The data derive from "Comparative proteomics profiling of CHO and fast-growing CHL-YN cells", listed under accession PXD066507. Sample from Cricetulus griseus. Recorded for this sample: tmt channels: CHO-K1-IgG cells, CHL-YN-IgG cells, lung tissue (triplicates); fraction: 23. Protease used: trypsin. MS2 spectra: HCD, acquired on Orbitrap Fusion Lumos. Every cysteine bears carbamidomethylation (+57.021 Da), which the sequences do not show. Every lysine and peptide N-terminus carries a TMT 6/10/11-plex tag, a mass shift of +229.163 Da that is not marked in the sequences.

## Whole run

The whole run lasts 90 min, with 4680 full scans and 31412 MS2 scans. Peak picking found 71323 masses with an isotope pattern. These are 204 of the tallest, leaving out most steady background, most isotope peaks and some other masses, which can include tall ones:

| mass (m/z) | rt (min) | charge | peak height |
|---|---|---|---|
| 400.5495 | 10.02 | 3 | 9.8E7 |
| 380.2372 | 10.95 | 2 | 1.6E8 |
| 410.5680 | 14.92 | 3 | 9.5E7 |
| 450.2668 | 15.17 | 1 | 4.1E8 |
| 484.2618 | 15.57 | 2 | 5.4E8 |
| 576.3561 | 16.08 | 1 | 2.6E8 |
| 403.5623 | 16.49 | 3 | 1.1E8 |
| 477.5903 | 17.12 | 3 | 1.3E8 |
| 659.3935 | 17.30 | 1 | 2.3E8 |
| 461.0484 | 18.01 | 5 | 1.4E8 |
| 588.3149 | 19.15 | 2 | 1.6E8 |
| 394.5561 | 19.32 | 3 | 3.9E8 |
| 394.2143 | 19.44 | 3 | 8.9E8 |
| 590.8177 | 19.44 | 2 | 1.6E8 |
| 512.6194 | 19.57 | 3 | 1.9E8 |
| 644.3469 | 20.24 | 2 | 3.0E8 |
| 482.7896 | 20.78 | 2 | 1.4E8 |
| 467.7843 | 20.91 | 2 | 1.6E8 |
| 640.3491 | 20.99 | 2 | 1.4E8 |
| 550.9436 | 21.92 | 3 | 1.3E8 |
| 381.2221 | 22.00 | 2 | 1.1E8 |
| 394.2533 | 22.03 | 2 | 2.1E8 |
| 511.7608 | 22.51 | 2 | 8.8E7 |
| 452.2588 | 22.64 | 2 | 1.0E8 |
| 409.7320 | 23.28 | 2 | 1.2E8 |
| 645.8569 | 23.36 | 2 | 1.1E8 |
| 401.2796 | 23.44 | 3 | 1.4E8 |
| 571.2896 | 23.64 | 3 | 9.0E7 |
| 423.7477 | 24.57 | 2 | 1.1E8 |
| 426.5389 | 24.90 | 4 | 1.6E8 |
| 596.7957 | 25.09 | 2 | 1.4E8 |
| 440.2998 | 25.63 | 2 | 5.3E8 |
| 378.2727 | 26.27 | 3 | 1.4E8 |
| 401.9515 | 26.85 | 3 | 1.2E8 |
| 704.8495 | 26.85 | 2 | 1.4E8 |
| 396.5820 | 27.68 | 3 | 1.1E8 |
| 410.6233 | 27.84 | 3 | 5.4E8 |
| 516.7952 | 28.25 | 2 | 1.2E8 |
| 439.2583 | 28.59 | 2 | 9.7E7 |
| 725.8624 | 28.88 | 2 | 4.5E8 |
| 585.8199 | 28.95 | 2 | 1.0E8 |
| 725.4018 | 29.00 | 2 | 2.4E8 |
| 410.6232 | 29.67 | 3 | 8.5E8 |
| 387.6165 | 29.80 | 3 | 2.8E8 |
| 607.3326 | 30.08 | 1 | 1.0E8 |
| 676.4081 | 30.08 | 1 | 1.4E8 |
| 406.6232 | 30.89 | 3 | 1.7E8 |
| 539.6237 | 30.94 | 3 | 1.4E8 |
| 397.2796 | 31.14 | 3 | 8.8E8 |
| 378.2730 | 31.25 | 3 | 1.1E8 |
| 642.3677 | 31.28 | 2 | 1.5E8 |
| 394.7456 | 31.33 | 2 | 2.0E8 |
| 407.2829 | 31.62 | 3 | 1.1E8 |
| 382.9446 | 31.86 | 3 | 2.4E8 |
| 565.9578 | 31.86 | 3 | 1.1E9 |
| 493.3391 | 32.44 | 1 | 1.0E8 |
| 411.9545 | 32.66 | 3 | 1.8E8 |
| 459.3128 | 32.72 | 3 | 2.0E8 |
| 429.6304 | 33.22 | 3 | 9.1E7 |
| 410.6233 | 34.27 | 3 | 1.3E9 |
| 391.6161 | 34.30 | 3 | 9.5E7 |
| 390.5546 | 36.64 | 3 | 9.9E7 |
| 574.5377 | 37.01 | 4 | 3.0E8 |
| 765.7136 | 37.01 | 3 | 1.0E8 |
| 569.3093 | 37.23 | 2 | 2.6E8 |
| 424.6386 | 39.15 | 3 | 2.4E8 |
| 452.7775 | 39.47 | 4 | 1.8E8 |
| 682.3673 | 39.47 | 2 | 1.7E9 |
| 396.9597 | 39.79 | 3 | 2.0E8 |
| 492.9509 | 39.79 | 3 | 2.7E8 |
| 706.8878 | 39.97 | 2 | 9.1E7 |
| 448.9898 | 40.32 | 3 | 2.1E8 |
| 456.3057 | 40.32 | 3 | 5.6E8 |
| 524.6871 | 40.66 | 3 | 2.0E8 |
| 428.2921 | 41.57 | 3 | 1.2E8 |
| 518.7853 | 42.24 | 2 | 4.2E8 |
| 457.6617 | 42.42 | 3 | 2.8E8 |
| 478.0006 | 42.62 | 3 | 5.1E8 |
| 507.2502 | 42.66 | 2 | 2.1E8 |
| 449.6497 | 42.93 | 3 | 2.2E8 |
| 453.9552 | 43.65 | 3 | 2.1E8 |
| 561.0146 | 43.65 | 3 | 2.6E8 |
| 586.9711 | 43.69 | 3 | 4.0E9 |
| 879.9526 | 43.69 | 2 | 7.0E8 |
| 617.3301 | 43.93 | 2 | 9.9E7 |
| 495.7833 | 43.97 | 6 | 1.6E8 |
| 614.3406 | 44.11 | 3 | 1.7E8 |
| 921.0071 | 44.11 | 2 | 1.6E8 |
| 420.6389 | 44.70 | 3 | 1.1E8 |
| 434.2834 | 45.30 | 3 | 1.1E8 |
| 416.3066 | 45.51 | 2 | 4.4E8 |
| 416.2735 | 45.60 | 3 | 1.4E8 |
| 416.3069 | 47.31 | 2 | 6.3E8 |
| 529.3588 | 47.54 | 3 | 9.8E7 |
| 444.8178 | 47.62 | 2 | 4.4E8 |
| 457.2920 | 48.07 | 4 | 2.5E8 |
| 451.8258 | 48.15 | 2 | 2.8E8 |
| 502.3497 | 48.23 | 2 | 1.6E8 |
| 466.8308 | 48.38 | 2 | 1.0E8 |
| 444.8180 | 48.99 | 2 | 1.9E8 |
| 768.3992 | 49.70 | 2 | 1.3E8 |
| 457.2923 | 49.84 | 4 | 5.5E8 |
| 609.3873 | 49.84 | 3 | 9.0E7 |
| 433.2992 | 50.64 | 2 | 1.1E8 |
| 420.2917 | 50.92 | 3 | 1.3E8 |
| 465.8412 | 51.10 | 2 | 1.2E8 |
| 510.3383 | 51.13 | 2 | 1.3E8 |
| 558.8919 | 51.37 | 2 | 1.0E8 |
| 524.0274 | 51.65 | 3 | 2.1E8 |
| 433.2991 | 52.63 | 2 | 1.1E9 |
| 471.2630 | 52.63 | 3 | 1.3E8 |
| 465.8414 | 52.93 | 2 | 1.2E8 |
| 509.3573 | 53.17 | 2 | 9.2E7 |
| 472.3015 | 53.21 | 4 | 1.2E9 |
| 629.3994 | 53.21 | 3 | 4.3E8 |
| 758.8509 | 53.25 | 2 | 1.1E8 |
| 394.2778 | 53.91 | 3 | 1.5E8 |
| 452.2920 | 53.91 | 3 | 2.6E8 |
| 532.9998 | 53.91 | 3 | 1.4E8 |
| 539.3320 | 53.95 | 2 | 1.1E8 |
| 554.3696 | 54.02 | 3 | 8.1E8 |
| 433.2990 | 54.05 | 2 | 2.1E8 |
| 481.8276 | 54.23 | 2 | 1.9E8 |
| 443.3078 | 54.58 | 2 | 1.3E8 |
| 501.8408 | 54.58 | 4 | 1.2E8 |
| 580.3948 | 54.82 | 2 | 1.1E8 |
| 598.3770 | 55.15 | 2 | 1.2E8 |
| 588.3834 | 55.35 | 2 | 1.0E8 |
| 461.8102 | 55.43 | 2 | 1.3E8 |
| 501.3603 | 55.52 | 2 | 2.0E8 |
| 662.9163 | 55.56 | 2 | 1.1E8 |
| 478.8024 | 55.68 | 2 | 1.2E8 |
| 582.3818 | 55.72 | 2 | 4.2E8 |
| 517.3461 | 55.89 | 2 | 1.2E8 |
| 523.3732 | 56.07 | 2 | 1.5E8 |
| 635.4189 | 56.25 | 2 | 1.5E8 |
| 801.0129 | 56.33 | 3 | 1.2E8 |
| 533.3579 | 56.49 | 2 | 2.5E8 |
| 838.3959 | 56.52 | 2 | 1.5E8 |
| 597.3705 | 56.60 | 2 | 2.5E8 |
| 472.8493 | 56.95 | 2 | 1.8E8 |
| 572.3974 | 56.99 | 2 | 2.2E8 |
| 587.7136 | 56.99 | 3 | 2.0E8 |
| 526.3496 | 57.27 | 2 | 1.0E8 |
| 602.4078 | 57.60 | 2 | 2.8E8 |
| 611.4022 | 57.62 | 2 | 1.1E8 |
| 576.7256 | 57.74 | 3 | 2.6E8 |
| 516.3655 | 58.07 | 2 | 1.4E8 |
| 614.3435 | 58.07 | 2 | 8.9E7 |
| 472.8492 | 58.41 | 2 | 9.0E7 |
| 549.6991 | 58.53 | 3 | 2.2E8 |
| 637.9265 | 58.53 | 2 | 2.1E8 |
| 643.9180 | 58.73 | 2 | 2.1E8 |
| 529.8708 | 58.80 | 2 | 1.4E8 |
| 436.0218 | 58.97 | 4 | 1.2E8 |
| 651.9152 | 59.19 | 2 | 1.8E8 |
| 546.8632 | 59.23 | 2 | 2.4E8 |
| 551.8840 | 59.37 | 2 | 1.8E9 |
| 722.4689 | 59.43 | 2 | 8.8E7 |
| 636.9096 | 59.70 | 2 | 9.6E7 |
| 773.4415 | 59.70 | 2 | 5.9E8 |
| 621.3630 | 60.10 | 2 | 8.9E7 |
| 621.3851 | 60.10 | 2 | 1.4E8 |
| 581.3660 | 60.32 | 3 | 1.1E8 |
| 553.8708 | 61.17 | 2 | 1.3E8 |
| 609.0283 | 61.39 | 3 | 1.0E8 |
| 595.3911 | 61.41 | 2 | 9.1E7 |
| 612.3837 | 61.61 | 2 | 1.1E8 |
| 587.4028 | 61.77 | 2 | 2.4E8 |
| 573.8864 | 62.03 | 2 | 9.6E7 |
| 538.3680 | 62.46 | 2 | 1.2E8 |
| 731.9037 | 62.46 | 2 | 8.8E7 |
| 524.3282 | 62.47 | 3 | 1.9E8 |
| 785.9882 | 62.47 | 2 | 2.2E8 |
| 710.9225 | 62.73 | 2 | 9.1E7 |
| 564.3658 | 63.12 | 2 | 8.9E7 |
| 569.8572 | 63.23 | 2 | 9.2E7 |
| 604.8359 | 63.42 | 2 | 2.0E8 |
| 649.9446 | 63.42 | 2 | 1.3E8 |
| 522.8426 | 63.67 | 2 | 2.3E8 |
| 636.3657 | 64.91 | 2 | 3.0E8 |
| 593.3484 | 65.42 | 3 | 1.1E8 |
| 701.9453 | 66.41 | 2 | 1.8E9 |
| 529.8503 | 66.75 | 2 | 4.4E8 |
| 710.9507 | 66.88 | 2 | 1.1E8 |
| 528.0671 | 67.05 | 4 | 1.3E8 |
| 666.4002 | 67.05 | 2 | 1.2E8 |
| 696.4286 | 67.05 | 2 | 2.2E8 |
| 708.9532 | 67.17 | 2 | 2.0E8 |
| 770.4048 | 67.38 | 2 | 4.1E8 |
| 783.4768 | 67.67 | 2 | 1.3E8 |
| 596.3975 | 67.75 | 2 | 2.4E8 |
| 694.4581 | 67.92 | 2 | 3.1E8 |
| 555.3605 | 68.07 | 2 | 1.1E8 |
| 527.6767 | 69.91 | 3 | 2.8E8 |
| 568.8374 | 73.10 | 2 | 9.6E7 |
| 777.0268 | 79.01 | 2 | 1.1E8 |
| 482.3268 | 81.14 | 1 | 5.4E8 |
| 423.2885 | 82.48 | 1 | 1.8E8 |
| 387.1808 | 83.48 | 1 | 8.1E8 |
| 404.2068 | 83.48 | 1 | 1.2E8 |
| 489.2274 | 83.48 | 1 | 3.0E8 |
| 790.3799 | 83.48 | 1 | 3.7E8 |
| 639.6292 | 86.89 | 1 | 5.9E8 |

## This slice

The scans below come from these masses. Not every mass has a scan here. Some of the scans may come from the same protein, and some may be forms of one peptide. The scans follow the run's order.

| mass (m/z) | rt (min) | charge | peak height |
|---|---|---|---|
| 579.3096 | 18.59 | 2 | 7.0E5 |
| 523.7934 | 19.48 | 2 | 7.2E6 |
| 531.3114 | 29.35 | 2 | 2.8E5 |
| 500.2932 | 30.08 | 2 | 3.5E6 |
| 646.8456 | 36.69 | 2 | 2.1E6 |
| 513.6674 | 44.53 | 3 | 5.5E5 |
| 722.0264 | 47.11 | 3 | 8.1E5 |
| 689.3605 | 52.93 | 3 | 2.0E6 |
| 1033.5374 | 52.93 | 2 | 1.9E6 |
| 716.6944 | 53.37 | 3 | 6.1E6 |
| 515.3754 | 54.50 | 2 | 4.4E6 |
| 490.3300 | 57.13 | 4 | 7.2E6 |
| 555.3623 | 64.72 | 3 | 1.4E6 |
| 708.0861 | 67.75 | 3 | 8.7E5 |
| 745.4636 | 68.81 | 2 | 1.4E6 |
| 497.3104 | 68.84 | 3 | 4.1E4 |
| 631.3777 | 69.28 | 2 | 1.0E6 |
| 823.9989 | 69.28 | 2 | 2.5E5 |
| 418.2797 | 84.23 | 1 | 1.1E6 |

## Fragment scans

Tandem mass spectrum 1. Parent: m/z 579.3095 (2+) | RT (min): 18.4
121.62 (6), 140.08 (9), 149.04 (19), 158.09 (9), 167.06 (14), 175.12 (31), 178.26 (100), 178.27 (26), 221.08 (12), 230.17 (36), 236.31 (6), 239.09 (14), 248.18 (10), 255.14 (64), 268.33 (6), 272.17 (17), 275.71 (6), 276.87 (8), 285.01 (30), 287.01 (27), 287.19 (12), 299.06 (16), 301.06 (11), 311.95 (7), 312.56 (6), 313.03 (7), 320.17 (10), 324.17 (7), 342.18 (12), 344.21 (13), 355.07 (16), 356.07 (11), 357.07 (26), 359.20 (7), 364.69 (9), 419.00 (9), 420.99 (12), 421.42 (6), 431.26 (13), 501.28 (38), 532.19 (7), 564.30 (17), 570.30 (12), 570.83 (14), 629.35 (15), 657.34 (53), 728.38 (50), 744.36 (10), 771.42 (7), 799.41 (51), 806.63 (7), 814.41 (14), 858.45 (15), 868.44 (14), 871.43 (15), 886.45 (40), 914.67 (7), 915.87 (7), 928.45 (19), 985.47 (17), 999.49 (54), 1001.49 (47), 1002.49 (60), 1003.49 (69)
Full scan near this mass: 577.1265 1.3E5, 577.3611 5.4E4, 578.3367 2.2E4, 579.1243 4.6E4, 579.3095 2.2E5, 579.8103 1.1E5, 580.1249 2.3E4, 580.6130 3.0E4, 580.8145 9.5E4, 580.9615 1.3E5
Interpretation: GGPSEAASPR [0.99]
Source protein: Transmembrane protein 245 (Tmem245, A0A8C2MMA4)
Matched peaks: {"y1-NH3": 158.09, "y1": 175.12, "cleaved tag": 230.17, "y2-NH3": 255.14, "y2": 272.17, "b1": 287.19, "y3-NH3": 342.18, "b2": 344.21, "y3": 359.20, "y5": 501.28, "p-H2O^2+": 570.30, "a5": 629.35, "b5": 657.34, "b6": 728.38, "a7": 771.42, "b7": 799.41, "y8": 814.41, "a8": 858.45, "b8-H2O": 868.44, "y9": 871.43, "b8": 886.45}

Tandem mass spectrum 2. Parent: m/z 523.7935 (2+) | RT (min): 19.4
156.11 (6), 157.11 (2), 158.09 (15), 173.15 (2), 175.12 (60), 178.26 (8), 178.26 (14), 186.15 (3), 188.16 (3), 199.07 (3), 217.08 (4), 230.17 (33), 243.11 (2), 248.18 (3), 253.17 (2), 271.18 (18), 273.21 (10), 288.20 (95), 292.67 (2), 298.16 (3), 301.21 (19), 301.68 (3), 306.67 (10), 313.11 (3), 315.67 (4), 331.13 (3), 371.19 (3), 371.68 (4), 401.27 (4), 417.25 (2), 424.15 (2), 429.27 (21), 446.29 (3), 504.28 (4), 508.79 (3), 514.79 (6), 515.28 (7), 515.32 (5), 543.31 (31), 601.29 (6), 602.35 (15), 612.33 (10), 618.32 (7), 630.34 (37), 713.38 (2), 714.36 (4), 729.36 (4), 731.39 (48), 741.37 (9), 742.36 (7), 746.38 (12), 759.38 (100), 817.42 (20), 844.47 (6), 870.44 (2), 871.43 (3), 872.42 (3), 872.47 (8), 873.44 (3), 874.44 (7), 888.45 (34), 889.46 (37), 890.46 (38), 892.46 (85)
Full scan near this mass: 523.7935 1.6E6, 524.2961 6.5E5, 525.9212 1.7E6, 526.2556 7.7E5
Interpretation: AQNSEIR [0.99]
Source protein: Kinesin-like protein KIF2C (KIF2C, P70096)
Matched peaks: {"y1-H2O": 157.11, "y1-NH3": 158.09, "y1": 175.12, "int(SE-H2O)": 199.07, "int(SE)": 217.08, "cleaved tag": 230.17, "int(QN)": 243.11, "y2-NH3": 271.18, "a1": 273.21, "y2": 288.20, "b1": 301.21, "int(NSE-H2O)": 313.11, "int(NSE)": 331.13, "a2": 401.27, "y3": 417.25, "b2": 429.27, "y4": 504.28, "p-H2O^2+": 514.79, "p-NH3^2+": 515.28, "a3": 515.32, "b3": 543.31, "y5-NH3": 601.29, "a4": 602.35, "b4-H2O": 612.33, "y5": 618.32, "b4": 630.34, "y6-NH3": 729.36, "a5": 731.39, "b5-H2O": 741.37, "b5-NH3": 742.36, "y6": 746.38, "b5": 759.38, "a6": 844.47, "b6": 872.47}

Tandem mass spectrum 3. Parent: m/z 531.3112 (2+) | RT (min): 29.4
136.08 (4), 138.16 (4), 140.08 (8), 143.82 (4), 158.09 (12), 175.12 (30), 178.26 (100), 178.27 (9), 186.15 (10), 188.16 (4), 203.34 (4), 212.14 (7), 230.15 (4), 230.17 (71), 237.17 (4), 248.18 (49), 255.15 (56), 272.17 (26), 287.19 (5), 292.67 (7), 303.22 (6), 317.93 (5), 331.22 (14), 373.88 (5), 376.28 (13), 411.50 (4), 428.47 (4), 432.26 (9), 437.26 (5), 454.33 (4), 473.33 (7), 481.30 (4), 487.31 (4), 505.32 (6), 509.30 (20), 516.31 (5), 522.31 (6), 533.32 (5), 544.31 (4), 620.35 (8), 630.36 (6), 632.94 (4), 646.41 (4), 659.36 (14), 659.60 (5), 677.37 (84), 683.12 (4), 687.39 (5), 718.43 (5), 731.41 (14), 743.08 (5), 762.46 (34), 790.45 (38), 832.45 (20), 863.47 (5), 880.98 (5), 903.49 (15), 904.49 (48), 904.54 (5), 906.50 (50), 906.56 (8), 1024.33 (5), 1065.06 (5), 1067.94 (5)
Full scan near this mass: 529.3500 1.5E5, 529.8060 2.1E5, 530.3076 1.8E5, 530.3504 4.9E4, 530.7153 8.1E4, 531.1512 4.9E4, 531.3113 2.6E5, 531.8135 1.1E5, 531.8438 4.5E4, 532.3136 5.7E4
Interpretation: TTTSGLPR [0.99]
Source protein: Dystroglycan 1 (Dag1, A0A9J7K4Y0)
Matched peaks: {"y1-NH3": 158.09, "y1": 175.12, "cleaved tag": 230.17, "y2-NH3": 255.15, "y2": 272.17, "a1": 303.22, "b1": 331.22, "b2": 432.26, "a3": 505.32, "p-H2O^2+": 522.31, "b3": 533.32, "b4": 620.35, "y6": 630.36, "b5-H2O": 659.36, "b5": 677.37, "y7": 731.41, "a6": 762.46, "b6": 790.45}

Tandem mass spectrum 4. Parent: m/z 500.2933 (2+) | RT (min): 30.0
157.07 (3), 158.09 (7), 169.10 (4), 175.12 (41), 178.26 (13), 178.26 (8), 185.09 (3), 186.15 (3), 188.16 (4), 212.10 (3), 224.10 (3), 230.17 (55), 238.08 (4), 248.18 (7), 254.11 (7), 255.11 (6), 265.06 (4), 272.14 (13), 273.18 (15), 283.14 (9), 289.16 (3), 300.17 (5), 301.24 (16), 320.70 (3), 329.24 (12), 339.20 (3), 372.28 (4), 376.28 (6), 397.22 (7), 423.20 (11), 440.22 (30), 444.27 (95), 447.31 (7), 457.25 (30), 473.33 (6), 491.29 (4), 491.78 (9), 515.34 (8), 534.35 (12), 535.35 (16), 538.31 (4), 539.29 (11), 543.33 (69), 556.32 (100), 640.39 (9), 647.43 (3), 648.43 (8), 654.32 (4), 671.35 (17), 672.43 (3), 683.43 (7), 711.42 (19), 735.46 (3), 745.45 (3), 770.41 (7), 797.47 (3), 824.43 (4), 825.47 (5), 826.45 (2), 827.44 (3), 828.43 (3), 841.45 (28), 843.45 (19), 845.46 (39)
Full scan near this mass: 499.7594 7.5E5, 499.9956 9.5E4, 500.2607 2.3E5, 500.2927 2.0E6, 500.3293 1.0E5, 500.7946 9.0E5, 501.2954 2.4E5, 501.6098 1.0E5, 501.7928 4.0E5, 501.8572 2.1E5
Interpretation: VDVPANR [0.99]
Source protein: Phenylalanine--tRNA ligase beta subunit (Farsb, G3IBQ9)
Matched peaks: {"y1-NH3": 158.09, "int(PA)": 169.10, "y1": 175.12, "cleaved tag": 230.17, "y2-NH3": 272.14, "int(PAN)": 283.14, "y2": 289.16, "a1": 301.24, "b1": 329.24, "y4-NH3": 440.22, "b2": 444.27, "y4": 457.25, "p-H2O^2+": 491.29, "p-NH3^2+": 491.78, "a3": 515.34, "y5-NH3": 539.29, "b3": 543.33, "y5": 556.32, "b4": 640.39, "y6-NH3": 654.32, "y6": 671.35, "a5": 683.43, "b5": 711.42, "a6": 797.47, "b6": 825.47}

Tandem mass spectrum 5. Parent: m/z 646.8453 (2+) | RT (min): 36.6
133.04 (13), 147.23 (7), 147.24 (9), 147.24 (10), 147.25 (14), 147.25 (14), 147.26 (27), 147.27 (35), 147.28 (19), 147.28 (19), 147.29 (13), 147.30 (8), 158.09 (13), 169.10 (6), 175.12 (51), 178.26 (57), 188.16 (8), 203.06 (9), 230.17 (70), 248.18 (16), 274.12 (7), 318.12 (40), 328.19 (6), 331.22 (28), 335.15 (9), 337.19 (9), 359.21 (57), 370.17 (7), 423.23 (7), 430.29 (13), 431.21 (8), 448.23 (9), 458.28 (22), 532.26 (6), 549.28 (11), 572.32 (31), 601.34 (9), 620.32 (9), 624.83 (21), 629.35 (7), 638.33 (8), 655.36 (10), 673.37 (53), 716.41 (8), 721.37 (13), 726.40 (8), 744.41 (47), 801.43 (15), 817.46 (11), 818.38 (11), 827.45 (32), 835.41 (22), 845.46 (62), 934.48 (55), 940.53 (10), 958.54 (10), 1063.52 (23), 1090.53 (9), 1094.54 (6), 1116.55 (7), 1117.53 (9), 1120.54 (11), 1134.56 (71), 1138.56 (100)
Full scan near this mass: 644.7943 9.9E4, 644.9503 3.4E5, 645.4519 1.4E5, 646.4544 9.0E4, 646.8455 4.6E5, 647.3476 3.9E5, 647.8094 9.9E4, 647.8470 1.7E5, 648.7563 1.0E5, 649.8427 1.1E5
Interpretation: EVNTATLCR [0.99]
Source protein: Mediator of RNA polymerase II transcription subunit 30 (Med30, A0A3L7ISA2)
Matched peaks: {"imm C(cam)": 133.04, "y1-NH3": 158.09, "y1": 175.12, "cleaved tag": 230.17, "int(LC)": 274.12, "y2-NH3": 318.12, "a1": 331.22, "y2": 335.15, "b1": 359.21, "a2": 430.29, "y3-NH3": 431.21, "y3": 448.23, "b2": 458.28, "y4-NH3": 532.26, "y4": 549.28, "b3": 572.32, "y5": 620.32, "p-NH3^2+": 638.33, "b4-H2O": 655.36, "b4": 673.37, "a5": 716.41, "y6": 721.37, "b5-H2O": 726.40, "b5": 744.41, "a6": 817.46, "y7-NH3": 818.38, "b6-H2O": 827.45, "y7": 835.41, "b6": 845.46, "y8": 934.48, "b7-H2O": 940.53, "b7": 958.54}

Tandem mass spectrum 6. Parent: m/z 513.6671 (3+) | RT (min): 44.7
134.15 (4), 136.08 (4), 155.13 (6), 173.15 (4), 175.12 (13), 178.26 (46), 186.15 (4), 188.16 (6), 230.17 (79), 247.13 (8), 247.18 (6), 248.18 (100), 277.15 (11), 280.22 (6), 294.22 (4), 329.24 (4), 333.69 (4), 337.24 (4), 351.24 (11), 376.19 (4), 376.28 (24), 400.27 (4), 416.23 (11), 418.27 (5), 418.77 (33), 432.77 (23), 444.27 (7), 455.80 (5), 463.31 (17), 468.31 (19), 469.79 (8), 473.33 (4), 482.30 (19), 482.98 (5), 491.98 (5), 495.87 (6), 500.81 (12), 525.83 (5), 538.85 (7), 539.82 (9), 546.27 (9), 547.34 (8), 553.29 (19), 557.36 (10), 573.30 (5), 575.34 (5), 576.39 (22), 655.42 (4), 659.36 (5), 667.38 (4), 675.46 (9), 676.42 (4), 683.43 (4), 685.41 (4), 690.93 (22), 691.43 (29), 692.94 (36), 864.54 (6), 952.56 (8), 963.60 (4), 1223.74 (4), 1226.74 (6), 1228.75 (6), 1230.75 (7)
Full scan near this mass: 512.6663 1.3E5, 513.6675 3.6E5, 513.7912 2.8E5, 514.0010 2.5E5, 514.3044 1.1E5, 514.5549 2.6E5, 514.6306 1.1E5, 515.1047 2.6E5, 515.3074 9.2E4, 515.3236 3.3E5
Interpretation: KNYVLSK [0.99]
Source protein: E3 ubiquitin-protein ligase RNF114 (H671_6g16002, A0A061HYS2)
Matched peaks: {"imm Y": 136.08, "cleaved tag": 230.17, "b1^2+": 294.22, "b2^2+": 351.24, "y1": 376.28, "b3^2+": 432.77, "y2": 463.31, "b4^2+": 482.30, "b5^2+": 538.85, "y3": 576.39, "y4": 675.46, "b3": 864.54, "y6": 952.56, "b4": 963.60}

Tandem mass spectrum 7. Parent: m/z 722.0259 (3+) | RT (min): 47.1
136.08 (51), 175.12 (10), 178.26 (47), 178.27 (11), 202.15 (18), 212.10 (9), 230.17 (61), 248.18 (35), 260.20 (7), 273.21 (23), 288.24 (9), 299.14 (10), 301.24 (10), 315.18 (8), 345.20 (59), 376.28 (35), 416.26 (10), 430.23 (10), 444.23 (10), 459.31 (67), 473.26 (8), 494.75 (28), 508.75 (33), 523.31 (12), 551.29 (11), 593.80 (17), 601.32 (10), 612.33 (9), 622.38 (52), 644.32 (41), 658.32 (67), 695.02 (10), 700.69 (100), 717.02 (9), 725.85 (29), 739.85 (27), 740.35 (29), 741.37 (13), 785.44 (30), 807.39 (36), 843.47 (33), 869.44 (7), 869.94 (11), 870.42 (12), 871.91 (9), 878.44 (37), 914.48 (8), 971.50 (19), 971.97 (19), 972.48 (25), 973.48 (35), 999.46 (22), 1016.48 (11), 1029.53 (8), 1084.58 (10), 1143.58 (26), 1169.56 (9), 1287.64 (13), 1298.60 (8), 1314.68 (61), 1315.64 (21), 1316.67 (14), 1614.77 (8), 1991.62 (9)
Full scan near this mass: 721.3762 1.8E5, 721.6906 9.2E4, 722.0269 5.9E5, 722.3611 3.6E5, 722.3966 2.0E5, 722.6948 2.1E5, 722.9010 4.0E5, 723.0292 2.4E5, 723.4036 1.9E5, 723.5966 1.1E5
Interpretation: DQREEELGEYYM(+15.99)K [0.99]
Source protein: Transcription elongation factor SPT5 (Supt5h, A0A9J7GLD6)
Matched peaks: {"imm Y": 136.08, "cleaved tag": 230.17, "b3^2+": 315.18, "b1": 345.20, "y1": 376.28, "b5^2+": 444.23, "y2-CH4SO": 459.31, "b2": 473.26, "b6^2+": 508.75, "y2": 523.31, "b8^2+": 593.80, "b3-NH3": 612.33, "y3-CH4SO": 622.38, "b9^2+": 658.32, "p-CH4SO^3+": 700.69, "b10^2+": 739.85, "b10^2+ M+1": 740.35, "b4-NH3": 741.37, "y4-CH4SO": 785.44, "b5-H2O": 869.44, "b5-NH3": 870.42, "y5-CH4SO": 914.48, "y6-CH4SO": 971.50, "b6-NH3": 999.46, "b6": 1016.48, "y7-CH4SO": 1084.58, "b8-NH3": 1169.56, "a9": 1287.64, "b9-NH3": 1298.60, "b9": 1315.64}

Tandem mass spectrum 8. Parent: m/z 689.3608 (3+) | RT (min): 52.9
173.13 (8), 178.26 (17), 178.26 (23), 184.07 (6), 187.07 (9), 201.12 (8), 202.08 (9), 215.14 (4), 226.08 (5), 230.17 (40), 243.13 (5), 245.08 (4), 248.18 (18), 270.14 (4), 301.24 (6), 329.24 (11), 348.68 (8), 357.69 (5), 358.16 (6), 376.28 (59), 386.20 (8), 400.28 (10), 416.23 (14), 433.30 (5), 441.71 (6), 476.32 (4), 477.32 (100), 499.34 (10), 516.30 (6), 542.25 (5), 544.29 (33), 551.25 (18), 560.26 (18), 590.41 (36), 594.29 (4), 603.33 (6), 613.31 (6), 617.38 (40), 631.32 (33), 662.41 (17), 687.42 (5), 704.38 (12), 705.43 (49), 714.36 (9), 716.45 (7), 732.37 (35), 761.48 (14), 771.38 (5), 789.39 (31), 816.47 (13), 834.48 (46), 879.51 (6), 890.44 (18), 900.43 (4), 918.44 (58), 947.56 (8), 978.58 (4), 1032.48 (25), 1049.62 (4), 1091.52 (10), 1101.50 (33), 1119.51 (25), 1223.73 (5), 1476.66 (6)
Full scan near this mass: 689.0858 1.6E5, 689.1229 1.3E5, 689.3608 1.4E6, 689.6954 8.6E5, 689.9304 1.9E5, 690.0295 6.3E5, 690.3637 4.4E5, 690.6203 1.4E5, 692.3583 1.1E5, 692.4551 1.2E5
Interpretation: GEQSTGENSLEDLTK [0.99]
Source protein: Arf-GAP with SH3 domain, ANK repeat and PH domain-containing protein 1 isoform X6 (Asap1, A0A9J7HA55)
Matched peaks: {"int(SL-CO)": 173.13, "int(NS-H2O)": 184.07, "int(GE)": 187.07, "int(SL)": 201.12, "int(NS)": 202.08, "int(LT)": 215.14, "cleaved tag": 230.17, "int(LE)": 243.13, "int(ED)": 245.08, "int(LED)": 358.16, "y1": 376.28, "b2": 416.23, "y2": 477.32, "a3": 516.30, "b3": 544.29, "y3": 590.41, "a4": 603.33, "b4-H2O": 613.31, "b4": 631.32, "y4-H2O": 687.42, "a5": 704.38, "y4": 705.43, "b5-H2O": 714.36, "b5": 732.37, "b6-H2O": 771.38, "b6": 789.39, "y5-H2O": 816.47, "y5": 834.48, "y14^2+": 890.44, "b7-H2O": 900.43, "b7": 918.44, "y6": 947.56, "b8": 1032.48, "a9": 1091.52, "b9-H2O": 1101.50, "b9": 1119.51, "b12": 1476.66}

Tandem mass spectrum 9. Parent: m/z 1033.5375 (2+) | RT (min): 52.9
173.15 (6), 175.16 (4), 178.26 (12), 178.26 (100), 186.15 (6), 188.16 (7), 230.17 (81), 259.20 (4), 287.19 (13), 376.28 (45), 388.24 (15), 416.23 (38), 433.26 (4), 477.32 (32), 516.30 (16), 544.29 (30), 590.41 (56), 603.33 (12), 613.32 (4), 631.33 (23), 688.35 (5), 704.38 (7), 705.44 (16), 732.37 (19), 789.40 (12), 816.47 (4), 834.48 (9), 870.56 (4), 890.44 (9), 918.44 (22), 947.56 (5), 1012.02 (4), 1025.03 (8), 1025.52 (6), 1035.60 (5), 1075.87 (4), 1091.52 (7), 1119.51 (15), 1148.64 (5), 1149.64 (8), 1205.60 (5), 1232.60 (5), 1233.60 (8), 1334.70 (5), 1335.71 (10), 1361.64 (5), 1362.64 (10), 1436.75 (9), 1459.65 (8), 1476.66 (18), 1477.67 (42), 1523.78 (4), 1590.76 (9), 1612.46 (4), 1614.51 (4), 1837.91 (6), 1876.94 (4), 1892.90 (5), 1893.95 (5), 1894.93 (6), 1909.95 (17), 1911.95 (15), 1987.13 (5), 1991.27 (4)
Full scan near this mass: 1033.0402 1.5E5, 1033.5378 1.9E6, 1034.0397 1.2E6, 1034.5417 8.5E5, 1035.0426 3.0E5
The same neutral mass as scan 8, in a different charge state and at about the same time. Shared peaks include that scan's b12, y1, y2, y3, y4, y5, y6 and y14^2+.
Interpretation: GEQSTGENSLEDLTK [0.99]
Source protein: Arf-GAP with SH3 domain, ANK repeat and PH domain-containing protein 1 isoform X6 (Asap1, A0A9J7HA55)
Matched peaks: {"cleaved tag": 230.17, "a1": 259.20, "b1": 287.19, "y1": 376.28, "a2": 388.24, "b2": 416.23, "y2": 477.32, "a3": 516.30, "b3": 544.29, "y3": 590.41, "a4": 603.33, "b4-H2O": 613.32, "b4": 631.33, "a5": 704.38, "y4": 705.44, "b5": 732.37, "b6": 789.40, "y5-H2O": 816.47, "y5": 834.48, "y14^2+": 890.44, "b7": 918.44, "y6": 947.56, "p-NH3^2+": 1025.03, "a9": 1091.52, "b9": 1119.51, "y8": 1148.64, "b10": 1232.60, "b10 M+1": 1233.60, "y10": 1334.70, "b11": 1361.64, "b12-NH3": 1459.65, "b12": 1476.66}

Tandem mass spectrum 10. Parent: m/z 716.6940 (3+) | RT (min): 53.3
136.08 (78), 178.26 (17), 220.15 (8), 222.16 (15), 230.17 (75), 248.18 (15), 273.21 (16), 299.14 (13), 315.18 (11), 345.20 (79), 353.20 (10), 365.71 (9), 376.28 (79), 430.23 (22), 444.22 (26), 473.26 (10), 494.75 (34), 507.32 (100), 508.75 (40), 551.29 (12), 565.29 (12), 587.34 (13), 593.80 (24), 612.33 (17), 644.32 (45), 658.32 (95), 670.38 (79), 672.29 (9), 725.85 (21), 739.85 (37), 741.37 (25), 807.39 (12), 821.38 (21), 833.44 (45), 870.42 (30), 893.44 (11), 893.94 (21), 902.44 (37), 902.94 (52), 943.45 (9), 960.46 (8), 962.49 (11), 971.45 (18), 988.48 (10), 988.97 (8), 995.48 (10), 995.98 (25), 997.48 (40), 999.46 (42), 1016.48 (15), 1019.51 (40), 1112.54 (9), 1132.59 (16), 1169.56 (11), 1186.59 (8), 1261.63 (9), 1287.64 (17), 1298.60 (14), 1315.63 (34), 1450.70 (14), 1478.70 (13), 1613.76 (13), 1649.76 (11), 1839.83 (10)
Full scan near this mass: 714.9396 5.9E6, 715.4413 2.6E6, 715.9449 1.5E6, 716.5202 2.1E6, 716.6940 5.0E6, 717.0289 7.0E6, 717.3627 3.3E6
Against scan 7, this peptide measures about 16.00 Da lighter. Shared peaks include that scan's b5^2+, b6, b6^2+, b8^2+, b9, b9^2+, b10^2+ and y1. Shifted by that mass: that scan's y2 to 507.32.
Interpretation: DQREEELGEYYMK [0.99]
Source protein: Transcription elongation factor SPT5 (Supt5h, A0A9J7GLD6)
Matched peaks: {"imm Y": 136.08, "cleaved tag": 230.17, "b3^2+": 315.18, "b1": 345.20, "y1": 376.28, "b5^2+": 444.22, "b2": 473.26, "y2": 507.32, "b6^2+": 508.75, "b7^2+": 565.29, "b8^2+": 593.80, "b3-NH3": 612.33, "b9^2+": 658.32, "y3": 670.38, "b10^2+": 739.85, "b4-NH3": 741.37, "b11^2+": 821.38, "y4": 833.44, "b5-NH3": 870.42, "y12-H2O^2+": 893.44, "y12-NH3^2+": 893.94, "y12^2+": 902.44, "y12^2+ M+1": 902.94, "y5": 962.49, "b6-NH3": 999.46, "b6": 1016.48, "y6": 1019.51, "b7-NH3": 1112.54, "y7": 1132.59, "b8-NH3": 1169.56, "b8": 1186.59, "y8": 1261.63, "a9": 1287.64, "b9-NH3": 1298.60, "b9": 1315.63, "a10": 1450.70, "b10": 1478.70}

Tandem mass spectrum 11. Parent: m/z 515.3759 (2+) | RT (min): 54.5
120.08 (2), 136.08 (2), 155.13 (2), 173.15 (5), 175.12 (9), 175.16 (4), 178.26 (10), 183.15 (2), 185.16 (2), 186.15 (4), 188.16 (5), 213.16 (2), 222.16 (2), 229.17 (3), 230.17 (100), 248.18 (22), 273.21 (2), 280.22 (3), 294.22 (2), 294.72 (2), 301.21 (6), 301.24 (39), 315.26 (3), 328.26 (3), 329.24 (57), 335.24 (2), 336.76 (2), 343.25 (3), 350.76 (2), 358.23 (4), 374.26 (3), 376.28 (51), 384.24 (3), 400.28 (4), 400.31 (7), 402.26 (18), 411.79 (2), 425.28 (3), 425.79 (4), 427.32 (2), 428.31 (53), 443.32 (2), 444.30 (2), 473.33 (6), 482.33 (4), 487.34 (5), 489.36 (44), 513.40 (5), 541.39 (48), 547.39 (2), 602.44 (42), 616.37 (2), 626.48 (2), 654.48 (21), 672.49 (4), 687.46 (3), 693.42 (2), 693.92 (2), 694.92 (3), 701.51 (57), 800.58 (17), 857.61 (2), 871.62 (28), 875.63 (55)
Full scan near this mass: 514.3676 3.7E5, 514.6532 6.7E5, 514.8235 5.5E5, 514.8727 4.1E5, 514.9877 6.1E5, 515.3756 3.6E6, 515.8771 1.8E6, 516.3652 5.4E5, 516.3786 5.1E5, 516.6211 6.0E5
Interpretation: unassigned

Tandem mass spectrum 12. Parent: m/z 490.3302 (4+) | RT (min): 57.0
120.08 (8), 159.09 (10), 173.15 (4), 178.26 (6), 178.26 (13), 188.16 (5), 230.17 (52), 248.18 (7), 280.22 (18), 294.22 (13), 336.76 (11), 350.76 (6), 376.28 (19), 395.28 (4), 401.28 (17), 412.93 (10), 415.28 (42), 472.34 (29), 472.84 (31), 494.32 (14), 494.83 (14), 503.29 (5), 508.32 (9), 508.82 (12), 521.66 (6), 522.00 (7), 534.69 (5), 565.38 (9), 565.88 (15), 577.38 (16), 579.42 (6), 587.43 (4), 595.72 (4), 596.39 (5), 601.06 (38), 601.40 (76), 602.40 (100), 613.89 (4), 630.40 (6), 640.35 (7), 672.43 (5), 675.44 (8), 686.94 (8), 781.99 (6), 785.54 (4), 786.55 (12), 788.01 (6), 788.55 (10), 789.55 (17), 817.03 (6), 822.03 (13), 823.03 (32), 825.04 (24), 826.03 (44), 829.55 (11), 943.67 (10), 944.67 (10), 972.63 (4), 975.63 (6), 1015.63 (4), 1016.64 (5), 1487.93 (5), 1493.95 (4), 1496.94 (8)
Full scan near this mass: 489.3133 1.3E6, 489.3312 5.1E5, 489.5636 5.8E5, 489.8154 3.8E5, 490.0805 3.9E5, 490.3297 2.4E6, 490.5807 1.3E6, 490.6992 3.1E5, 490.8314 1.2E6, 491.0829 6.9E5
Interpretation: KLEWPLKK [0.99]
Source protein: Glyoxalase domain-containing protein 4 (Glod4, G3HTG9)
Matched peaks: {"imm W": 159.09, "cleaved tag": 230.17, "b1^2+": 294.22, "b2^2+": 350.76, "y1": 376.28, "b3^2+": 415.28, "y4^2+": 472.34, "y4^2+ M+1": 472.84, "b4^2+": 508.32, "y5^2+": 565.38, "b1": 587.43, "b3": 829.55, "y4": 943.67, "y4 M+1": 944.67, "b4": 1015.63, "b4 M+1": 1016.64}

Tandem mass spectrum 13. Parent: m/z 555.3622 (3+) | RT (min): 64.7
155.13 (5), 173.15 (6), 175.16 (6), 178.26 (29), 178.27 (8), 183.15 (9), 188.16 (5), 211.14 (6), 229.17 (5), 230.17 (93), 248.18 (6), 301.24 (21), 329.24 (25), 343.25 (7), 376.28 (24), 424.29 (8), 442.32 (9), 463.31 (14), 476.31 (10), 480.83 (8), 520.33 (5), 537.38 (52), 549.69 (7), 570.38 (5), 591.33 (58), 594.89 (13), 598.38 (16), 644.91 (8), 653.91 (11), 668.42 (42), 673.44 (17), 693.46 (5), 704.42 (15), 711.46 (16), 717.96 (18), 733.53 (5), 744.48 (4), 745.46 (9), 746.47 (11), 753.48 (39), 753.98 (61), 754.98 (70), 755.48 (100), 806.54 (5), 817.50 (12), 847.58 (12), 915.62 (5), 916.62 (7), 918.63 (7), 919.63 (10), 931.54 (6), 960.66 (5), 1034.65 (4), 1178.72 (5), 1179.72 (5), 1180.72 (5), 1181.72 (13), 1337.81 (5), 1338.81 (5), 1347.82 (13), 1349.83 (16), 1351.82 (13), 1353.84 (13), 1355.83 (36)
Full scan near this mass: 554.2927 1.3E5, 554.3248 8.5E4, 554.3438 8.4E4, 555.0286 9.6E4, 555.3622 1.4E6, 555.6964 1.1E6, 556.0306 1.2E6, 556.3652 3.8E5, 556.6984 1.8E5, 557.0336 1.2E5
Interpretation: VFDLLNKK [0.99]
Source protein: Kinesin-like protein KIF2C (KIF2C, P70096)
Matched peaks: {"cleaved tag": 230.17, "a1": 301.24, "b1": 329.24, "y1": 376.28, "y3^2+": 424.29, "b2": 476.31, "y4^2+": 480.83, "y5^2+": 537.38, "p-NH3^3+": 549.69, "b3": 591.33, "y6^2+": 594.89, "b7^2+": 644.91, "y7^2+": 668.42, "b4": 704.42, "y2": 733.53, "b5": 817.50, "y3": 847.58, "b6": 931.54, "y4": 960.66}

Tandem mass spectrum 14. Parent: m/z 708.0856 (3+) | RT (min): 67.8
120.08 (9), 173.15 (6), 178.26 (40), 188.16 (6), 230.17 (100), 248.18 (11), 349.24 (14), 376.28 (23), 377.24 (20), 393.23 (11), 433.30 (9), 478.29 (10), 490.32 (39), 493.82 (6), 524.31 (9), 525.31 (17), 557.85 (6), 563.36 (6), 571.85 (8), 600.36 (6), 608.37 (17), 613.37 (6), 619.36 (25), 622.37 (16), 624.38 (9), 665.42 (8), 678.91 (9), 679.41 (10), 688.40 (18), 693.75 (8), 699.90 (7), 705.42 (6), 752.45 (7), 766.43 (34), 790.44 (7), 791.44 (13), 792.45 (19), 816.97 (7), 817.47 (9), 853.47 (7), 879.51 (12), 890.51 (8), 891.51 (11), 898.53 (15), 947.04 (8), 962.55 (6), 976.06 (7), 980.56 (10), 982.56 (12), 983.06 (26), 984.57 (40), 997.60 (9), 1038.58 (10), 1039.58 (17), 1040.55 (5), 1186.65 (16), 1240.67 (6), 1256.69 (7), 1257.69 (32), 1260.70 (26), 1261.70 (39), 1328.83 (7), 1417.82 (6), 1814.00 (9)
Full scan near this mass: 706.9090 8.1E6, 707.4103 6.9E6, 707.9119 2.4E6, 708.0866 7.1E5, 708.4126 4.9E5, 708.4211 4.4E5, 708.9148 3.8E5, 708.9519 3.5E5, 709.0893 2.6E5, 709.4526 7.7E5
Interpretation: FTARPLVQTIFEGGK [0.99]
Source protein: Kinesin-like protein KIF2C (KIF2C, P70096)
Matched peaks: {"imm F": 120.08, "cleaved tag": 230.17, "a1": 349.24, "y1": 376.28, "b1": 377.24, "b5-NH3^2+": 393.23, "y2": 433.30, "b2": 478.29, "y3": 490.32, "y12^3+": 525.31, "b8^2+": 571.85, "b9-H2O^2+": 613.37, "y4": 619.36, "b9^2+": 622.37, "b10^2+": 678.91, "b10^2+ M+1": 679.41, "b4-NH3": 688.40, "b4": 705.42, "b11^2+": 752.45, "y5": 766.43, "b12^2+": 816.97, "b12^2+ M+1": 817.47, "y6": 879.51, "b6-NH3": 898.53, "y7-H2O": 962.55, "y7": 980.56, "b7-NH3": 997.60, "y11": 1417.82}

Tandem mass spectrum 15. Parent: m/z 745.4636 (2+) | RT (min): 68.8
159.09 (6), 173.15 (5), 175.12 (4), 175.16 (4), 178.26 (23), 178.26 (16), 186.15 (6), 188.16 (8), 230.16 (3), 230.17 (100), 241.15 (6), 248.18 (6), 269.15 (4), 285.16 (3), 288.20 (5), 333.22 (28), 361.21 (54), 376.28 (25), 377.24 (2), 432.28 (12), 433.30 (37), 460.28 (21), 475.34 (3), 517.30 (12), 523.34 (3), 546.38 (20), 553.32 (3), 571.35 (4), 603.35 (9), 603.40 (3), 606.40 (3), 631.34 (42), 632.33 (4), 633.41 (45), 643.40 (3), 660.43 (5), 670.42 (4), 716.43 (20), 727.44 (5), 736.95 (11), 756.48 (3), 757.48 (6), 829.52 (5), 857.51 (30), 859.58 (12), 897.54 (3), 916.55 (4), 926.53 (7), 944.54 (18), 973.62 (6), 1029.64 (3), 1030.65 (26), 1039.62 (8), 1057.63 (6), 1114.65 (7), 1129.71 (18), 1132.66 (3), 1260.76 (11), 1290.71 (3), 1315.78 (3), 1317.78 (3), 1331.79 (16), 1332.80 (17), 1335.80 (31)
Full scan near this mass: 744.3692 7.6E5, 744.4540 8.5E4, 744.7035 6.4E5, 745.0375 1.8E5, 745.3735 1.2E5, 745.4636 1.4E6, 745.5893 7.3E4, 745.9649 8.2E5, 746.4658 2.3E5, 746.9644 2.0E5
Interpretation: MVGNLLSLGK [0.99]
Source protein: F-box only protein 21 isoform X1 (Fbxo21, A0A9J7FZV7)
Matched peaks: {"cleaved tag": 230.17, "int(GNL)": 285.16, "a1": 333.22, "b1": 361.21, "y1": 376.28, "a2": 432.28, "y2": 433.30, "b2": 460.28, "b3": 517.30, "y3": 546.38, "a4": 603.35, "b4": 631.34, "y4": 633.41, "p-NH3^2+": 736.95, "a6": 829.52, "b6": 857.51, "y6": 859.58, "a7": 916.55, "b7-H2O": 926.53, "b7": 944.54, "y7": 973.62, "a8": 1029.64, "y8": 1030.65, "b8-H2O": 1039.62, "b8": 1057.63, "b9": 1114.65, "y9": 1129.71}

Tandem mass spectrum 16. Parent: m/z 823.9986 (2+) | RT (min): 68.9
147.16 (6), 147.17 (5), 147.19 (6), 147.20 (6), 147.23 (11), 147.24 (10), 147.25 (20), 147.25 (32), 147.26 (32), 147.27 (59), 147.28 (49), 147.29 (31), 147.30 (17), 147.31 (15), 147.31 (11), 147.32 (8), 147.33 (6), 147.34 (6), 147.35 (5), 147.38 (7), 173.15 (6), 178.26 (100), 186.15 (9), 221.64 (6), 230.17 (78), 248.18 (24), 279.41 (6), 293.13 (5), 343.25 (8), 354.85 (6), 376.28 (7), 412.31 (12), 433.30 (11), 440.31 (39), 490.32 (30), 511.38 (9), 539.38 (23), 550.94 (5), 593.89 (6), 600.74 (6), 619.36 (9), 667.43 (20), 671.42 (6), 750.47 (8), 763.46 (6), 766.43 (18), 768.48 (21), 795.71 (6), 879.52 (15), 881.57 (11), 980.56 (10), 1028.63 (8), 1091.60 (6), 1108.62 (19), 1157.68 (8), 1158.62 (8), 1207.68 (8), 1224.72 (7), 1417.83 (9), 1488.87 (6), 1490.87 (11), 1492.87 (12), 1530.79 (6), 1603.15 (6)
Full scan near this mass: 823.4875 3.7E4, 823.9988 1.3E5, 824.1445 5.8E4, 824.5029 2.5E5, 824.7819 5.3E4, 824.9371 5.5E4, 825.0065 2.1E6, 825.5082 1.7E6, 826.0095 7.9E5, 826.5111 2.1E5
Compared with scan 14, this peptide measures about 475.25 Da lighter. The peaks in common include scan 14's y1, y2, y3, y4, y5, y6 and y7.
Interpretation: PLVQTIFEGGK [0.99]
Source protein: Kinesin-like protein KIF2C (KIF2C, P70096)
Matched peaks: {"cleaved tag": 230.17, "y1": 376.28, "a2": 412.31, "y2": 433.30, "b2": 440.31, "y3": 490.32, "a3": 511.38, "b3": 539.38, "y4": 619.36, "b4": 667.43, "b5-H2O": 750.47, "y5": 766.43, "b5": 768.48, "y6": 879.52, "b6": 881.57, "y7": 980.56, "b7": 1028.63, "y8-NH3": 1091.60, "y8": 1108.62, "b8": 1157.68, "y9": 1207.68}

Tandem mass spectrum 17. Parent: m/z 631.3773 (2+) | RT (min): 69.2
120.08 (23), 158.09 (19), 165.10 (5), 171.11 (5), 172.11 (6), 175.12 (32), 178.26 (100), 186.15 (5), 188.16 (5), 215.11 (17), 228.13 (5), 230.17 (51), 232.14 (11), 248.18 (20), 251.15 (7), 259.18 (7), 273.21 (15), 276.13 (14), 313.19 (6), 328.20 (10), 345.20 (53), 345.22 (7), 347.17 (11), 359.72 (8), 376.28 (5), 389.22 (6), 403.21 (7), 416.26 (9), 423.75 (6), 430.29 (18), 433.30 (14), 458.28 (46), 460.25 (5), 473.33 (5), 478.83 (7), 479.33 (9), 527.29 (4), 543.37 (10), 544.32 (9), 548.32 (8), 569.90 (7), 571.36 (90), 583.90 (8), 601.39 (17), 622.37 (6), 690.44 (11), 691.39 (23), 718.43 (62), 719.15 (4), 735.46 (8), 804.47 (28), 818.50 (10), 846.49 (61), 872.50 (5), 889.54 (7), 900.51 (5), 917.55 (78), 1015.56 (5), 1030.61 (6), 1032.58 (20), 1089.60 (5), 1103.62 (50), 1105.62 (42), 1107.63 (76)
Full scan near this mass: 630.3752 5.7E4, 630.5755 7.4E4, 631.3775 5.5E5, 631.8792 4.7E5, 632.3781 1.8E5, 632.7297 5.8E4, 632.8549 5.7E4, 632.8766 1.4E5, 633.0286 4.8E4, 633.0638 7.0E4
Interpretation: DLLFQALGR [0.99]
Source protein: Phenylalanine--tRNA ligase beta subunit (Farsb, G3IBQ9)
Matched peaks: {"imm F": 120.08, "y1-NH3": 158.09, "int(LG)": 171.11, "y1": 175.12, "y2-NH3": 215.11, "cleaved tag": 230.17, "y2": 232.14, "int(FQ)": 276.13, "int(QAL)": 313.19, "y3-NH3": 328.20, "b1": 345.20, "y3": 345.22, "int(FQA)": 347.17, "int(LFQ)": 389.22, "y4": 416.26, "a2": 430.29, "b2": 458.28, "int(LFQA)": 460.25, "y5-NH3": 527.29, "a3": 543.37, "y5": 544.32, "b3": 571.36, "p-H2O^2+": 622.37, "a4": 690.44, "y6": 691.39, "b4": 718.43, "y7": 804.47, "a5": 818.50, "b5": 846.49, "b6-NH3": 900.51, "y8": 917.55, "b7": 1030.61}

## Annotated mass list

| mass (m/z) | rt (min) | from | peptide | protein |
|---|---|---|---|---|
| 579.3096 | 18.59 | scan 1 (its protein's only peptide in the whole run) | GGPSEAASPR | Tmem245 (rests on one peptide) |
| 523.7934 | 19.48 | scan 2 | AQNSEIR | KIF2C |
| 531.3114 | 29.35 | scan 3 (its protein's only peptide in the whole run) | TTTSGLPR | Dag1 (rests on one peptide) |
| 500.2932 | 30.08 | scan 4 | VDVPANR | Farsb |
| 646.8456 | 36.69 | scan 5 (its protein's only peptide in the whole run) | EVNTATLCR | Med30 (rests on one peptide) |
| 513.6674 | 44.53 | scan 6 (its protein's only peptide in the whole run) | KNYVLSK | E3 ubiquitin-protein ligase RNF114 (A0A061HYS2) (rests on one peptide) |
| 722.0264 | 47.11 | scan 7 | DQREEELGEYYM(+15.99)K | Supt5h |
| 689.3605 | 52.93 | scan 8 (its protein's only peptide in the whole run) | GEQSTGENSLEDLTK | Asap1 (rests on one peptide) |
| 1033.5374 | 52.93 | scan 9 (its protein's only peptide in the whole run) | GEQSTGENSLEDLTK | Asap1 (rests on one peptide) |
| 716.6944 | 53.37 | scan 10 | DQREEELGEYYMK | Supt5h |
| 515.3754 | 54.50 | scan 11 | not assigned | - |
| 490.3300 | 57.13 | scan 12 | KLEWPLKK | Glod4 |
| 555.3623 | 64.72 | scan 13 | VFDLLNKK | KIF2C |
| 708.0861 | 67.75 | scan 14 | FTARPLVQTIFEGGK | KIF2C |
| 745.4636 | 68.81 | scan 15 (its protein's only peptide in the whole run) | MVGNLLSLGK | Fbxo21 (rests on one peptide) |
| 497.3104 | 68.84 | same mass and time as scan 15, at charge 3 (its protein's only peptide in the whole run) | MVGNLLSLGK | Fbxo21 (rests on one peptide) |
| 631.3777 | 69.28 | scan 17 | DLLFQALGR | Farsb |
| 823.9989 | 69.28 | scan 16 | PLVQTIFEGGK | KIF2C |
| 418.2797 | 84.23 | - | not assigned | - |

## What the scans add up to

- Scans 2, 13, 14 and 16: 4 peptides of Kinesin-like protein KIF2C (KIF2C, P70096). These scans cover residues 204-210, 321-335 and 403-410 of its 718 residues.
- Scans 4 and 17: 2 peptides of Phenylalanine--tRNA ligase beta subunit (Farsb, G3IBQ9). These scans cover residues 9-17 and 65-71 of its 589 residues.